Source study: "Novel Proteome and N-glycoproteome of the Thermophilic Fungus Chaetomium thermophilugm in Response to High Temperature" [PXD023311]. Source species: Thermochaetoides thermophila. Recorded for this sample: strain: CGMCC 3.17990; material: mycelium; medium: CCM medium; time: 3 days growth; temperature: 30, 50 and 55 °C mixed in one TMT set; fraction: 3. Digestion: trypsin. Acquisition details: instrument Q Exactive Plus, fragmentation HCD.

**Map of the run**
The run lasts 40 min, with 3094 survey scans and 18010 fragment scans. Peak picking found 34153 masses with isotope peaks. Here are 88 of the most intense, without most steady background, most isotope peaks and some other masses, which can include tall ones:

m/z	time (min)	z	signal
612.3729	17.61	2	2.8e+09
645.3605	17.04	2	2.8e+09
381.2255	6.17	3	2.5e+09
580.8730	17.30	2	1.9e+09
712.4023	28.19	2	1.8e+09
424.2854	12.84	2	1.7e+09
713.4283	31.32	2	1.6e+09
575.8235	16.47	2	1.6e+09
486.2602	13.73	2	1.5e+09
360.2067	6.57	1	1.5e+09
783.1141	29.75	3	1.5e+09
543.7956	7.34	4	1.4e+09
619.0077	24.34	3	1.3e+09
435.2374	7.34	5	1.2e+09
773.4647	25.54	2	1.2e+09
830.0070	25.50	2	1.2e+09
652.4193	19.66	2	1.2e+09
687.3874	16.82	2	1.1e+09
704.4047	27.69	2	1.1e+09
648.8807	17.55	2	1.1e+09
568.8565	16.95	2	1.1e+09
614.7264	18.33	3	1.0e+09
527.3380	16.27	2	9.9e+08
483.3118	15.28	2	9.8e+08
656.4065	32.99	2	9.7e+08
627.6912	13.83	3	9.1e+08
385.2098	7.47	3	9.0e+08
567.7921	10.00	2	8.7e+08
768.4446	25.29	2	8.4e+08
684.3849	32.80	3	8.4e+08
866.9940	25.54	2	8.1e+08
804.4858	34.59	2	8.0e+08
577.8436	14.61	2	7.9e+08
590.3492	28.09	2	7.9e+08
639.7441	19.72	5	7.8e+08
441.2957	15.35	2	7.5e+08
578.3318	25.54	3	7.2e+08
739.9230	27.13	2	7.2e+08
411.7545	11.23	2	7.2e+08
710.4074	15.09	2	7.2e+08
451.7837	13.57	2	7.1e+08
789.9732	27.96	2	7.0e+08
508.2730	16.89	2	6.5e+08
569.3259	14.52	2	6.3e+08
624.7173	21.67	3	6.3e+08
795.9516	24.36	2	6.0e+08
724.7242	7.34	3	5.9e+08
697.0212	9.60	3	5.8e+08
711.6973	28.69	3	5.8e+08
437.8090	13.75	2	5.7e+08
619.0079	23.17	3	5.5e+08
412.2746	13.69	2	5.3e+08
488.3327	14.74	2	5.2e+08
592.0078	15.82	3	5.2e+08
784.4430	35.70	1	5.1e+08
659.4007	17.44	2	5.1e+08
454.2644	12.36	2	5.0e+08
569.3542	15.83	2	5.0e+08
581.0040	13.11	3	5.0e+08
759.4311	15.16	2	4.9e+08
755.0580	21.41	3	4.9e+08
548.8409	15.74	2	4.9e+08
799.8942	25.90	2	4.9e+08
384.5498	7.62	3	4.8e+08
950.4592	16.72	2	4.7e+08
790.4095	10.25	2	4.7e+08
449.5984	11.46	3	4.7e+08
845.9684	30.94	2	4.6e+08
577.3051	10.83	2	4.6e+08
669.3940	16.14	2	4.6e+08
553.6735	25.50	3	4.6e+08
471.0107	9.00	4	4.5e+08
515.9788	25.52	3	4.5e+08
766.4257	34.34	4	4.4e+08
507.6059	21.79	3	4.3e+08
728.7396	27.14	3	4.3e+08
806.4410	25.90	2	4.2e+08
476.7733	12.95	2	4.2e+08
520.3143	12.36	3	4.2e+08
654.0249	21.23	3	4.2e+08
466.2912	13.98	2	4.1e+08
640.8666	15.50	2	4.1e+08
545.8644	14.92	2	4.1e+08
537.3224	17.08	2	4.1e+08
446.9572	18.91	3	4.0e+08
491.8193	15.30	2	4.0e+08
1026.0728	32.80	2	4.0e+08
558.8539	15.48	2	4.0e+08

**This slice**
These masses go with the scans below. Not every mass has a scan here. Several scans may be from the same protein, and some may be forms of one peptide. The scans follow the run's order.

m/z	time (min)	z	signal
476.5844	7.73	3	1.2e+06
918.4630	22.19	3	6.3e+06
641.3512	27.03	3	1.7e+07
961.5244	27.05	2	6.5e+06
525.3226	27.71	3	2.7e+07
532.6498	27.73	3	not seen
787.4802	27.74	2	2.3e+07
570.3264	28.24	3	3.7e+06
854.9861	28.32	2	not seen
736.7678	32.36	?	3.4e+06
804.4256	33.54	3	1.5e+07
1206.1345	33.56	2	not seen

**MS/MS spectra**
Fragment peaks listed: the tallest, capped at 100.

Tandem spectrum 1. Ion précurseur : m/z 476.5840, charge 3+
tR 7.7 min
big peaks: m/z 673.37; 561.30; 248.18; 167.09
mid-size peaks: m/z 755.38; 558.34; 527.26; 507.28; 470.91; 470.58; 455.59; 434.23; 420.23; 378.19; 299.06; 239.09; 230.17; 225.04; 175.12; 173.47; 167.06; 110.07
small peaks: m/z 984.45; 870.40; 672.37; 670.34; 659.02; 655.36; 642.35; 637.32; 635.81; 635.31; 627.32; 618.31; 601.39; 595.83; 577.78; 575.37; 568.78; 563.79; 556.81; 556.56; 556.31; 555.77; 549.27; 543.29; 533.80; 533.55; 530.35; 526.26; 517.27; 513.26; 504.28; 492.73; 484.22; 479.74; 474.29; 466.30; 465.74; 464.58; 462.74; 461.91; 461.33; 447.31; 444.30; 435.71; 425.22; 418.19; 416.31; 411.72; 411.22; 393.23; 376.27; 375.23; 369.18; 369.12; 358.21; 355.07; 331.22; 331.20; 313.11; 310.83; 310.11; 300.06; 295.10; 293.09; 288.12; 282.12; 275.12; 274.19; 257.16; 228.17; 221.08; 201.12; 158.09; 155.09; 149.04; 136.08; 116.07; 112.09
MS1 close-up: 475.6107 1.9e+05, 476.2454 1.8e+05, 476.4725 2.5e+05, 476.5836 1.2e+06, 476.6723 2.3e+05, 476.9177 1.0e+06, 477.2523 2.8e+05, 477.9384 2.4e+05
Fragment assignments:
110.07 → immonium H
112.09 → immonium R-NH3
158.09 → y1-NH3
175.12 → y1
201.12 → internal-TV
230.17 → whole tag
257.16 → y2-NH3
274.19 → y2
282.12 → internal-DH(cam)-CO
288.12 → internal-GET
310.11 → internal-DH(cam)
331.22 → b1
358.21 → y3-NH3
375.23 → y3
378.19 → y6²⁺
416.31 → a2
425.22 → b5-H2O²⁺
434.23 → b5²⁺
435.71 → y7²⁺
444.30 → b2
462.74 → b6²⁺
470.58 → parent-H2O³⁺
470.91 → parent-NH3³⁺
484.22 → y8-NH3²⁺
492.73 → y8²⁺
504.28 → y4
527.26 → b7²⁺
530.35 → a3
543.29 → y5-H2O
549.27 → y9²⁺
558.34 → b3
561.30 → y5
568.78 → b8-H2O²⁺
577.78 → b8²⁺
618.31 → b9-H2O²⁺
627.32 → b9²⁺
655.36 → b4-H2O
673.37 → b4
755.38 → y6
870.40 → y7
984.45 → y8
Possible peptides:
* (tmt)-TINDH(cam)GETVR (confidence 75%)
* something else (confidence 25%)
Source protein: alpha-glucosidase (CTHT_0064960, G0SG42, Chaetomium thermophilum), if the peptide is right

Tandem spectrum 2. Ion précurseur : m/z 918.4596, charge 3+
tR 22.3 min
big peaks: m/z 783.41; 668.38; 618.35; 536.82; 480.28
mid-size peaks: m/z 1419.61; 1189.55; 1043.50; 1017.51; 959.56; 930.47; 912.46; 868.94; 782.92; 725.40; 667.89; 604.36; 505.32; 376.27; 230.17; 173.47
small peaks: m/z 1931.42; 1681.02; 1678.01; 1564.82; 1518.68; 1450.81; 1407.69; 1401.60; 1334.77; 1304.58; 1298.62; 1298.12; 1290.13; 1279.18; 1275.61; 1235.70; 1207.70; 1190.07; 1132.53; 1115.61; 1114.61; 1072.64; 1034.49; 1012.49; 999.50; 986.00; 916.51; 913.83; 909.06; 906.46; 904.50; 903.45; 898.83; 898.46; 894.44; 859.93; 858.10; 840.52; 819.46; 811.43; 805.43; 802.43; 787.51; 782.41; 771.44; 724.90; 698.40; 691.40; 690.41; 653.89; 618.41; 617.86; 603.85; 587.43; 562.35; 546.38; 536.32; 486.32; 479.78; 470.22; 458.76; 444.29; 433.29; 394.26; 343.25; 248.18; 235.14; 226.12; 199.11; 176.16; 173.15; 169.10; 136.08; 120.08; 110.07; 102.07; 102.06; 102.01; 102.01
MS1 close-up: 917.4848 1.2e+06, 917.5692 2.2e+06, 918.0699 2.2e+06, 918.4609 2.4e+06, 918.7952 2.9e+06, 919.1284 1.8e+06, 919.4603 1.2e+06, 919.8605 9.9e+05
Fragment assignments:
120.08 → immonium F
136.08 → immonium Y
230.17 → whole tag
376.27 → y1
394.26 → b3²⁺
480.28 → b5²⁺
505.32 → y2
536.82 → b6²⁺
587.43 → b1
618.35 → b7²⁺
667.89 → b8²⁺
668.38 → y3
725.40 → b9²⁺
782.92 → b10²⁺
783.41 → y4
787.51 → b3
802.43 → b11-H2O²⁺
811.43 → b11²⁺
859.93 → b12-H2O²⁺
868.94 → b12²⁺
903.45 → b13-H2O²⁺
912.46 → b13²⁺
930.47 → y5
959.56 → b5
999.50 → y6-H2O
1017.51 → y6
1034.49 → b15-H2O²⁺
1043.50 → b15²⁺
1072.64 → b6
1132.53 → y7
1189.55 → y8
1207.70 → a7
1235.70 → b7
1304.58 → y9
1334.77 → b8
1401.60 → y10-H2O
1419.61 → y10
1518.68 → y11
1564.82 → b10
Possible peptides:
* (tmt)-K(tmt)AEGDLYVDDGDSFDYEK(tmt) (confidence 99%)
Source protein: alpha-glucosidase (CTHT_0064960, G0SG42, Chaetomium thermophilum)

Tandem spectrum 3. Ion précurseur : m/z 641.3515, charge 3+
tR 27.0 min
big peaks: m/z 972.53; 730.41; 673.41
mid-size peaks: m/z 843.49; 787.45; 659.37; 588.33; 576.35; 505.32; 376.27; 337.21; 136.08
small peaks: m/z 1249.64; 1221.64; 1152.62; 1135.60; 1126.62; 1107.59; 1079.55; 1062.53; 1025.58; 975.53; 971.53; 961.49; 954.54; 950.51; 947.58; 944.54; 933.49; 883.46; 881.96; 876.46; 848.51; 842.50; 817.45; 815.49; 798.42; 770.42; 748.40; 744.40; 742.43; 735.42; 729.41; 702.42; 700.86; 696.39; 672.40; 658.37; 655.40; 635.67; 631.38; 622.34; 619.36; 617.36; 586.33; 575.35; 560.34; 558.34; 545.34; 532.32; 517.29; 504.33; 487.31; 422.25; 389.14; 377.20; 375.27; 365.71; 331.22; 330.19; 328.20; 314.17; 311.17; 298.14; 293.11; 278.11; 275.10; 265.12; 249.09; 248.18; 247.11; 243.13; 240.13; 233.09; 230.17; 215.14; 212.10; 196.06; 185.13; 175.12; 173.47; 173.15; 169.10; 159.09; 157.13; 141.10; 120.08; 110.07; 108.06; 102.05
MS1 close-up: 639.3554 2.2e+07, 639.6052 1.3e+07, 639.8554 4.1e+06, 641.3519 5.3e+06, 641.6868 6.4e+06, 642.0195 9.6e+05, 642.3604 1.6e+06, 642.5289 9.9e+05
Fragment assignments:
102.05 → immonium E
136.08 → immonium Y
141.10 → internal-PA-CO
157.13 → internal-AI-CO
159.09 → immonium W
169.10 → internal-PA
185.13 → internal-AI
212.10 → internal-NP
215.14 → internal-IE-CO
230.17 → whole tag
243.13 → internal-IE
265.12 → internal-EY-CO
275.10 → internal-EY-H2O
278.11 → internal-YN
293.11 → internal-EY
298.14 → internal-PAE
314.17 → internal-AIE
328.20 → y4-H2O²⁺
331.22 → b1
337.21 → y4²⁺
376.27 → y1
487.31 → y2-H2O
505.32 → y2
517.29 → b2
558.34 → y3-H2O
560.34 → a3
576.35 → y3
588.33 → b3
631.38 → a4
635.67 → parent-NH3³⁺
655.40 → y4-H2O
659.37 → b4
673.41 → y4
702.42 → a5
730.41 → b5
770.42 → y5-NH3
787.45 → y5
815.49 → a6
843.49 → b6
933.49 → y6-NH3
944.54 → a7
950.51 → y6
972.53 → b7
1062.53 → y7-NH3
1079.55 → y7
1135.60 → b8
1221.64 → a9
1249.64 → b9
Possible peptides:
* (tmt)-TWAAAIEYNPAEK(tmt) (confidence 99%)
Source protein: alpha-glucosidase (CTHT_0064960, G0SG42, Chaetomium thermophilum)

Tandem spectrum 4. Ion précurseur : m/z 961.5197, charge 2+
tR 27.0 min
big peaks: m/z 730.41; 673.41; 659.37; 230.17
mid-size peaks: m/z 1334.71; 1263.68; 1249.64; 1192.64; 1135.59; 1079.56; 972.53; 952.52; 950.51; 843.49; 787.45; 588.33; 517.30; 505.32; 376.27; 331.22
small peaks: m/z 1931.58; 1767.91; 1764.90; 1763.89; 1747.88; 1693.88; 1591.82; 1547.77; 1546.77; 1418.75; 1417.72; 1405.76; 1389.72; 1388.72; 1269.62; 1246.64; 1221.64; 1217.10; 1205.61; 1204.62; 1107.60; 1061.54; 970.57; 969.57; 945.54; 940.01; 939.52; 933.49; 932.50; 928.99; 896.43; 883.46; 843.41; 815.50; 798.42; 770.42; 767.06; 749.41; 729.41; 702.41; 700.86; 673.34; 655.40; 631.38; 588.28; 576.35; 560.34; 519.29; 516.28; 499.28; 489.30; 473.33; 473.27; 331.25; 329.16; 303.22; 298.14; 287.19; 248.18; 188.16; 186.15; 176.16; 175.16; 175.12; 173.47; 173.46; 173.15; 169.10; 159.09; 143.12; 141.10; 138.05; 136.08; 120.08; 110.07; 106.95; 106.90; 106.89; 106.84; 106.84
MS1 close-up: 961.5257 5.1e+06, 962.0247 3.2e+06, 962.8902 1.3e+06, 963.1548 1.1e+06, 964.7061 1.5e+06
The same neutral mass as scan 3, in a different charge state and at about the same time. Recurring here: that scan's b9, y1, y2, y3, y4, y5, y6 and y7.
Fragment assignments:
136.08 → immonium Y
141.10 → internal-PA-CO
159.09 → immonium W
169.10 → internal-PA
230.17 → whole tag
298.14 → internal-PAE
303.22 → a1
329.16 → internal-WAA
331.22 → b1
376.27 → y1
489.30 → a2
499.28 → b2-H2O
505.32 → y2
517.30 → b2
560.34 → a3
576.35 → y3
588.33 → b3
631.38 → a4
655.40 → y4-H2O
659.37 → b4
673.41 → y4
702.41 → a5
730.41 → b5
770.42 → y5-NH3
787.45 → y5
815.50 → a6
843.49 → b6
932.50 → y6-H2O
933.49 → y6-NH3
950.51 → y6
952.52 → parent-H2O²⁺
972.53 → b7
1061.54 → y7-H2O
1079.56 → y7
1107.60 → a8
1135.59 → b8
1192.64 → y8
1221.64 → a9
1246.64 → y9-NH3
1249.64 → b9
1263.68 → y9
1334.71 → y10
1388.72 → y11-NH3
1389.72 → y11-NH3 M+1
1405.76 → y11
1417.72 → b11
1546.77 → b12
1547.77 → b12 M+1
1591.82 → y12
Possible peptides:
* (tmt)-TWAAAIEYNPAEK(tmt) (confidence 99%)
Source protein: alpha-glucosidase (CTHT_0064960, G0SG42, Chaetomium thermophilum)

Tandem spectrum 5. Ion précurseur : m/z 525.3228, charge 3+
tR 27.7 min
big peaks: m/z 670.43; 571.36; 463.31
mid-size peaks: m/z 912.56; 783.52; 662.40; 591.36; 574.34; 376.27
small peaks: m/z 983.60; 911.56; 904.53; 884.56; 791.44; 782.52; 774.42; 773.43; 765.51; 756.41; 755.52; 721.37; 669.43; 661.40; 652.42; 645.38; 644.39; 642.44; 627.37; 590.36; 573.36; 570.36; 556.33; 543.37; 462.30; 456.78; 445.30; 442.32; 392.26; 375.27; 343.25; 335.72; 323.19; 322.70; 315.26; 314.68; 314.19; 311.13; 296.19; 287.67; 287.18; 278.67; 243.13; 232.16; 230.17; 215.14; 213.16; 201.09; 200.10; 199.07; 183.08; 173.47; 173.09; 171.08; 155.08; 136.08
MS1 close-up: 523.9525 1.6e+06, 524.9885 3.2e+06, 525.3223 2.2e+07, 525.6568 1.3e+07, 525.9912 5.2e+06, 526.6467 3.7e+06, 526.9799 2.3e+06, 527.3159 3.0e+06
Fragment assignments:
173.09 → internal-EA-CO
183.08 → internal-EA-H2O
200.10 → internal-AQ
201.09 → internal-EA
213.16 → internal-VL
215.14 → internal-LE-CO
230.17 → whole tag
232.16 → y2²⁺
243.13 → internal-LE
287.18 → y3-H2O²⁺
287.67 → y3-NH3²⁺
296.19 → y3²⁺
315.26 → a1
322.70 → y4-H2O²⁺
323.19 → y4-NH3²⁺
343.25 → b1
376.27 → y1
442.32 → b2
445.30 → y2-H2O
463.31 → y2
543.37 → a3
571.36 → b3
573.36 → y3-H2O
574.34 → y3-NH3
591.36 → y3
642.44 → a4
644.39 → y4-H2O
645.38 → y4-NH3
652.42 → b4-H2O
662.40 → y4
670.43 → b4
755.52 → a5
765.51 → b5-H2O
773.43 → y5-H2O
774.42 → y5-NH3
783.52 → b5
791.44 → y5
884.56 → a6
904.53 → y6
912.56 → b6
983.60 → b7
Possible peptides:
* (tmt)-LVEVLEAQSK(tmt) (confidence 99%)
Source protein: DUF1237 domain-containing protein (CTHT_0034030, G0S635, Chaetomium thermophilum)

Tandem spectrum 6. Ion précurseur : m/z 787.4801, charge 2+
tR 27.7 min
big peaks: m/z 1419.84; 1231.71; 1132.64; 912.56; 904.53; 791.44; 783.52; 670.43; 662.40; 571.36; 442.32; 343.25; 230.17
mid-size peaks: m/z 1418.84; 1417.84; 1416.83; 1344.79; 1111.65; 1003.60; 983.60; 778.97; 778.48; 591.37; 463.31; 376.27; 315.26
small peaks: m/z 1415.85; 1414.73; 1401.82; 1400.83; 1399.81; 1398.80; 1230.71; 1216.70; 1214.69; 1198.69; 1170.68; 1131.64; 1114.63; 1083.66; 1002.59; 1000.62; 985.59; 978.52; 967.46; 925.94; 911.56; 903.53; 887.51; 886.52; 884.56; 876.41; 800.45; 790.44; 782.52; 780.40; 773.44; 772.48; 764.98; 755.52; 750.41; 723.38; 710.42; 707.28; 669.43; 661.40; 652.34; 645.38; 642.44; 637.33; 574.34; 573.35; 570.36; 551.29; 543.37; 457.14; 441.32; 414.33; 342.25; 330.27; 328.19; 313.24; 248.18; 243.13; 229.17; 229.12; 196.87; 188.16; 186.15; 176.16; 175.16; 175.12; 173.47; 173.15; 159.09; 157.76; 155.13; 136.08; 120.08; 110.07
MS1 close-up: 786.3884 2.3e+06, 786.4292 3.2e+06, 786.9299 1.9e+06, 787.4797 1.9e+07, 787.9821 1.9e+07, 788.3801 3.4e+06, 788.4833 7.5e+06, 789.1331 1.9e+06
Same neutral mass as scan 5, at another charge and at about the same time. Shared peaks include that scan's b6, b7, y1, y2, y3, y4, y5 and y6.
Fragment assignments:
229.12 → internal-VE
230.17 → whole tag
243.13 → internal-LE
315.26 → a1
328.19 → internal-VEV
343.25 → b1
376.27 → y1
414.33 → a2
442.32 → b2
463.31 → y2
543.37 → a3
571.36 → b3
573.35 → y3-H2O
574.34 → y3-NH3
591.37 → y3
642.44 → a4
645.38 → y4-NH3
662.40 → y4
670.43 → b4
755.52 → a5
773.44 → y5-H2O
778.48 → parent-H2O²⁺
778.97 → parent-NH3²⁺
783.52 → b5
791.44 → y5
884.56 → a6
886.52 → y6-H2O
887.51 → y6-NH3
904.53 → y6
912.56 → b6
983.60 → b7
985.59 → y7-H2O
1003.60 → y7
1083.66 → a8
1111.65 → b8
1114.63 → y8-H2O
1132.64 → y8
1170.68 → a9
1198.69 → b9
1214.69 → y9-NH3
1231.71 → y9
Possible peptides:
* (tmt)-LVEVLEAQSK(tmt) (confidence 99%)
Source protein: DUF1237 domain-containing protein (CTHT_0034030, G0S635, Chaetomium thermophilum)

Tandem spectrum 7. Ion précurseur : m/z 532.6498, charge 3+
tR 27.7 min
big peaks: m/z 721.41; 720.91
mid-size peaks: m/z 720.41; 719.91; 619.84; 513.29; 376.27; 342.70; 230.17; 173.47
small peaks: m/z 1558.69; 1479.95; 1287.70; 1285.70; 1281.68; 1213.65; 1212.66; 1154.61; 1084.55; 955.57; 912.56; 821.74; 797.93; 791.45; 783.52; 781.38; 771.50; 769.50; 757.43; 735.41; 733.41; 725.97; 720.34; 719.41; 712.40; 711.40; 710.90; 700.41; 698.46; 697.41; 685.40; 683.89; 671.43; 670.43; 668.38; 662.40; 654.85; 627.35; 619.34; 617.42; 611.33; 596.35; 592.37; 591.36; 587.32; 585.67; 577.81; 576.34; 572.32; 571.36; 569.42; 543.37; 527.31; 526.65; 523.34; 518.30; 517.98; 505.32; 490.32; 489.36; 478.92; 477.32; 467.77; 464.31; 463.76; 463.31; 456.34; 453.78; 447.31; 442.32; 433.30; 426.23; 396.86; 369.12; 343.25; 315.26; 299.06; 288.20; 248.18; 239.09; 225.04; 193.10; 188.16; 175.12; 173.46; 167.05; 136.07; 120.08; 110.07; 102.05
Compared with scan 5, this peptide measures about 21.98 Da heavier. The peaks in common include that scan's b2, b3, b4, b5, y1, y2, y3 and y4.
Fragment assignments:
102.05 → immonium E
230.17 → whole tag
315.26 → a1
343.25 → b1
376.27 → y1
442.32 → b2
463.31 → y2
463.76 → y6²⁺
513.29 → y7²⁺
526.65 → parent-H2O³⁺
543.37 → a3
571.36 → b3
577.81 → y8²⁺
591.36 → y3
627.35 → y9²⁺
662.40 → y4
670.43 → b4
783.52 → b5
1154.61 → y8
Possible peptides:
* (tmt)-LVEVLEAQSK(tmt) with a sodium ion in place of a proton (+21.982 Da); the site is not settled (confidence 90%)
Source protein: DUF1237 domain-containing protein (CTHT_0034030, G0S635, Chaetomium thermophilum)

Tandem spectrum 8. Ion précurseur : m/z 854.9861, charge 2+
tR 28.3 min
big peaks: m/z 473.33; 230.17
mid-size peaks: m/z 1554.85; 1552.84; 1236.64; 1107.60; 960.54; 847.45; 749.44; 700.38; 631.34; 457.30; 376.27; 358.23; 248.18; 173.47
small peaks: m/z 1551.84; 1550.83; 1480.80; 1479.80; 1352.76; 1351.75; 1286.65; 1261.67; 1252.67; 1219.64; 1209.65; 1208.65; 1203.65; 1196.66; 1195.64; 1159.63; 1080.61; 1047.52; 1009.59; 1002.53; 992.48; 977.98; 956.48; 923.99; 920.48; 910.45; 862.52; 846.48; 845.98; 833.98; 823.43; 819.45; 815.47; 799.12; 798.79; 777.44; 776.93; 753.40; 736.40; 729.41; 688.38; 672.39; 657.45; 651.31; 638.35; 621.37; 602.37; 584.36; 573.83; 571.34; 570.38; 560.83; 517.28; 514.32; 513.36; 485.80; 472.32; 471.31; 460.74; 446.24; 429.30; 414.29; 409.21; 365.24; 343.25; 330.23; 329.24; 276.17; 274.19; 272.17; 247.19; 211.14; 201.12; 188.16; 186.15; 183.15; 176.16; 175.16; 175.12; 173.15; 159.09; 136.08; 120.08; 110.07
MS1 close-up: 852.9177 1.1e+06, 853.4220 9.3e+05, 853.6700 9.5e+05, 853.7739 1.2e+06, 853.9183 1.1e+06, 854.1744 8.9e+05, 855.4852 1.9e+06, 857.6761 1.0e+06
Fragment assignments:
120.08 → immonium F
230.17 → whole tag
330.23 → a1
358.23 → b1
376.27 → y1
429.30 → a2
457.30 → b2
473.33 → y2
514.32 → b3
571.34 → b4
584.36 → y3-H2O
602.37 → y3
672.39 → a5
700.38 → b5
749.44 → y4
819.45 → a6
845.98 → parent-H2O²⁺
846.48 → parent-NH3²⁺
847.45 → b6
862.52 → y5
960.54 → b7
1009.59 → y6
1107.60 → b8
1195.64 → y8
1208.65 → a9
1209.65 → a9 M+1
1236.64 → b9
1252.67 → y9
1351.75 → y10
1352.76 → y10 M+1
Possible peptides:
* (tmt)-QVGGEFLFEPK(tmt) (confidence 99%)
Source protein: Uncharacterized protein (CTHT_0062920, G0SE92, Chaetomium thermophilum)

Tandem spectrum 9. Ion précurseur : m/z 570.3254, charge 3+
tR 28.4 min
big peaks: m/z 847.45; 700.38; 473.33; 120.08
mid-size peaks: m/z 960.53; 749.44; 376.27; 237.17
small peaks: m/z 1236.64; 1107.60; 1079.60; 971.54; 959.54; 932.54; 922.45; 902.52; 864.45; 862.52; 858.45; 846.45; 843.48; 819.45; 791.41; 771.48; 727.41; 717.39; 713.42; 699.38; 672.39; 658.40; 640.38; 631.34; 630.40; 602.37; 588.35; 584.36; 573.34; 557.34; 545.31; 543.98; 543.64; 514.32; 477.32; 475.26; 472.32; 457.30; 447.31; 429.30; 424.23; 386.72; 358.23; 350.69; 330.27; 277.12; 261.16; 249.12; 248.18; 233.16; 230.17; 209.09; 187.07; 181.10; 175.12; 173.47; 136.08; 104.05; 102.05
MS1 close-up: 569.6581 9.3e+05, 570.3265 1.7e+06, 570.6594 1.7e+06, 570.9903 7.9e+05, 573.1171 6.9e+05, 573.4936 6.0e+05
Same neutral mass as scan 8, in a different charge state and at about the same time. The peaks in common include that scan's b7, b8, b9, y1, y2, y3, y4 and y5.
Fragment assignments:
102.05 → immonium E
120.08 → immonium F
187.07 → internal-GE
230.17 → whole tag
233.16 → internal-FL-CO
237.17 → y2²⁺
249.12 → internal-EF-CO
261.16 → internal-FL
277.12 → internal-EF
358.23 → b1
376.27 → y1
429.30 → a2
457.30 → b2
473.33 → y2
514.32 → b3
584.36 → y3-H2O
602.37 → y3
672.39 → a5
700.38 → b5
749.44 → y4
819.45 → a6
847.45 → b6
862.52 → y5
932.54 → a7
960.53 → b7
1079.60 → a8
1107.60 → b8
1236.64 → b9
Possible peptides:
* (tmt)-QVGGEFLFEPK(tmt) (confidence 99%)
Source protein: Uncharacterized protein (CTHT_0062920, G0SE92, Chaetomium thermophilum)
Likely also present: (tmt)-TIEQAAFELTAQR, charge 3, m/z 569.65; its peaks: y1 175.12, y4 475.26, b3 573.34, y5 588.35, y6 717.39, b6 843.48

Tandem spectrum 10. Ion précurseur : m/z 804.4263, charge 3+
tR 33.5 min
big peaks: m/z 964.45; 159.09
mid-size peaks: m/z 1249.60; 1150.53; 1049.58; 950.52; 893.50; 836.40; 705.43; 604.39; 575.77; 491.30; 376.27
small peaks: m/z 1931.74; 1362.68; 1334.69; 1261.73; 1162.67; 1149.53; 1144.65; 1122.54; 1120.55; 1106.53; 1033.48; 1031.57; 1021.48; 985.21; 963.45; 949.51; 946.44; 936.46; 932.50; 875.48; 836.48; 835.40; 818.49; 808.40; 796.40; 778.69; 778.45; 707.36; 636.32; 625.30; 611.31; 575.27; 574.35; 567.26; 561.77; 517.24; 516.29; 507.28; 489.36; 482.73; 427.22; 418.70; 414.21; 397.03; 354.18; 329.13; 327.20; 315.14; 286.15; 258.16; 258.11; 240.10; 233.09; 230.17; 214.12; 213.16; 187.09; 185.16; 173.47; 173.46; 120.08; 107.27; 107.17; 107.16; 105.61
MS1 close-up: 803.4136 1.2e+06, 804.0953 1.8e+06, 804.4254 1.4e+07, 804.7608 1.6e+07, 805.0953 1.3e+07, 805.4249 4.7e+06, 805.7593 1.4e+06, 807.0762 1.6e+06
Fragment assignments:
159.09 → immonium W
185.16 → internal-VI-CO
213.16 → internal-VI
214.12 → internal-VGG
230.17 → whole tag
233.09 → internal-MT
240.10 → internal-EQ-H2O
258.11 → internal-EQ
258.16 → internal-WV-CO
286.15 → internal-WV
315.14 → internal-QW
327.20 → internal-IVGG
376.27 → y1
414.21 → internal-QWV
491.30 → y2
507.28 → b2
516.29 → y8-H2O²⁺
604.39 → y3
636.32 → b3
705.43 → y4
707.36 → b4
808.40 → a5
836.40 → b5
836.48 → y5
875.48 → y6-H2O
893.50 → y6
932.50 → y7-H2O
936.46 → a6
946.44 → b6-H2O
950.52 → y7
964.45 → b6
1031.57 → y8-H2O
1049.58 → y8
1122.54 → a7
1144.65 → y9-H2O
1150.53 → b7
1162.67 → y9
1249.60 → b8
1261.73 → y10
1334.69 → a9
1362.68 → b9
Possible peptides:
* (tmt)-YNEAEQWVIVGGMTLDK(tmt) (confidence 99%)
Source protein: alpha-glucosidase (CTHT_0064960, G0SG42, Chaetomium thermophilum)

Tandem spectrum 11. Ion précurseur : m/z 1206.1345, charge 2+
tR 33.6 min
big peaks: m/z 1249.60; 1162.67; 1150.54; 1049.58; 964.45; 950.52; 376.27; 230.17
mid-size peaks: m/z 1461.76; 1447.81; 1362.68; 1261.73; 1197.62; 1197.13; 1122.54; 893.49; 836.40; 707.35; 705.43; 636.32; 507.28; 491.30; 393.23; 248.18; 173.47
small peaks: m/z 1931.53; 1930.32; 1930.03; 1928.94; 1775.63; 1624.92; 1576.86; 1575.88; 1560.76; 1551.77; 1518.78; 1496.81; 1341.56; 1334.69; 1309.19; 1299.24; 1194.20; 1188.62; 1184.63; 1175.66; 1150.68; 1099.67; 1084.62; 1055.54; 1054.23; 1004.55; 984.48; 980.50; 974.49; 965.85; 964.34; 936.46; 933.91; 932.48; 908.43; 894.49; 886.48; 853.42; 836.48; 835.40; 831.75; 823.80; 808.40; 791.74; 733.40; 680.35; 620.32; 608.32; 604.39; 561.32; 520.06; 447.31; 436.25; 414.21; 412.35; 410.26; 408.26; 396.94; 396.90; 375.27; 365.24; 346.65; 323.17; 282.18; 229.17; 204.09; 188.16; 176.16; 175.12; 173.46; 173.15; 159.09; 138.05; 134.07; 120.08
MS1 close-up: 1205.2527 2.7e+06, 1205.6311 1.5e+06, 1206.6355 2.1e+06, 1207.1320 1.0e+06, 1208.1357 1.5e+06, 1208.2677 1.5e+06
The same neutral mass as scan 10, in a different charge state and at about the same time. Recurring here: scan 10's y3, y4, y5, y6, y7, y8, y9 and y10.
Fragment assignments:
159.09 → immonium W
230.17 → whole tag
365.24 → a1
376.27 → y1
393.23 → b1
414.21 → internal-QWV
491.30 → y2
507.28 → b2
604.39 → y3
608.32 → a3
636.32 → b3
705.43 → y4
707.35 → b4
808.40 → a5
836.40 → b5
836.48 → y5
893.49 → y6
936.46 → a6
950.52 → y7
964.45 → b6
1049.58 → y8
1122.54 → a7
1150.54 → b7
1162.67 → y9
1197.13 → parent-H2O²⁺
1197.62 → parent-NH3²⁺
1249.60 → b8
1261.73 → y10
1334.69 → a9
1362.68 → b9
1447.81 → y11
1461.76 → b10
1518.78 → b11
1575.88 → y12
Possible peptides:
* (tmt)-YNEAEQWVIVGGMTLDK(tmt) (confidence 99%)
Source protein: alpha-glucosidase (CTHT_0064960, G0SG42, Chaetomium thermophilum)

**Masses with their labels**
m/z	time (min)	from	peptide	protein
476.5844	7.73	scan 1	(tmt)-TINDH(cam)GETVR (uncertain)	alpha-glucosidase (G0SG42), if the peptide is right
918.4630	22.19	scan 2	(tmt)-K(tmt)AEGDLYVDDGDSFDYEK(tmt)	alpha-glucosidase (G0SG42)
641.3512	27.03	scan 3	(tmt)-TWAAAIEYNPAEK(tmt)	alpha-glucosidase (G0SG42)
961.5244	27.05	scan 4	(tmt)-TWAAAIEYNPAEK(tmt)	alpha-glucosidase (G0SG42)
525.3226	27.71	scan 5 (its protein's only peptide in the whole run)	(tmt)-LVEVLEAQSK(tmt)	DUF1237 domain-containing protein (G0S635) (rests on one peptide)
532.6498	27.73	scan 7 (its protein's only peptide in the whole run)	(tmt)-LVEVLEAQSK(tmt) plus a sodium ion in place of a proton (+21.982 Da), site not determined	DUF1237 domain-containing protein (G0S635) (rests on one peptide)
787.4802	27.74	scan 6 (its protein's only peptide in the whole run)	(tmt)-LVEVLEAQSK(tmt)	DUF1237 domain-containing protein (G0S635) (rests on one peptide)
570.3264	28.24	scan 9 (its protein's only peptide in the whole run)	(tmt)-QVGGEFLFEPK(tmt)	Uncharacterized protein (G0SE92) (rests on one peptide)
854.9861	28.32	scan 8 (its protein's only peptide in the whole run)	(tmt)-QVGGEFLFEPK(tmt)	Uncharacterized protein (G0SE92) (rests on one peptide)
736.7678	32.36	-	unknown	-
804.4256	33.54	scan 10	(tmt)-YNEAEQWVIVGGMTLDK(tmt)	alpha-glucosidase (G0SG42)
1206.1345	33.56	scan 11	(tmt)-YNEAEQWVIVGGMTLDK(tmt)	alpha-glucosidase (G0SG42)

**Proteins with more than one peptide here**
- Scans 2, 3, 4, 10 and 11: 3 peptides of alpha-glucosidase (CTHT_0064960, G0SG42, Chaetomium thermophilum). These scans cover residues 135-151, 856-873 and 941-953 of its 977 residues. Scan 1 may belong here too.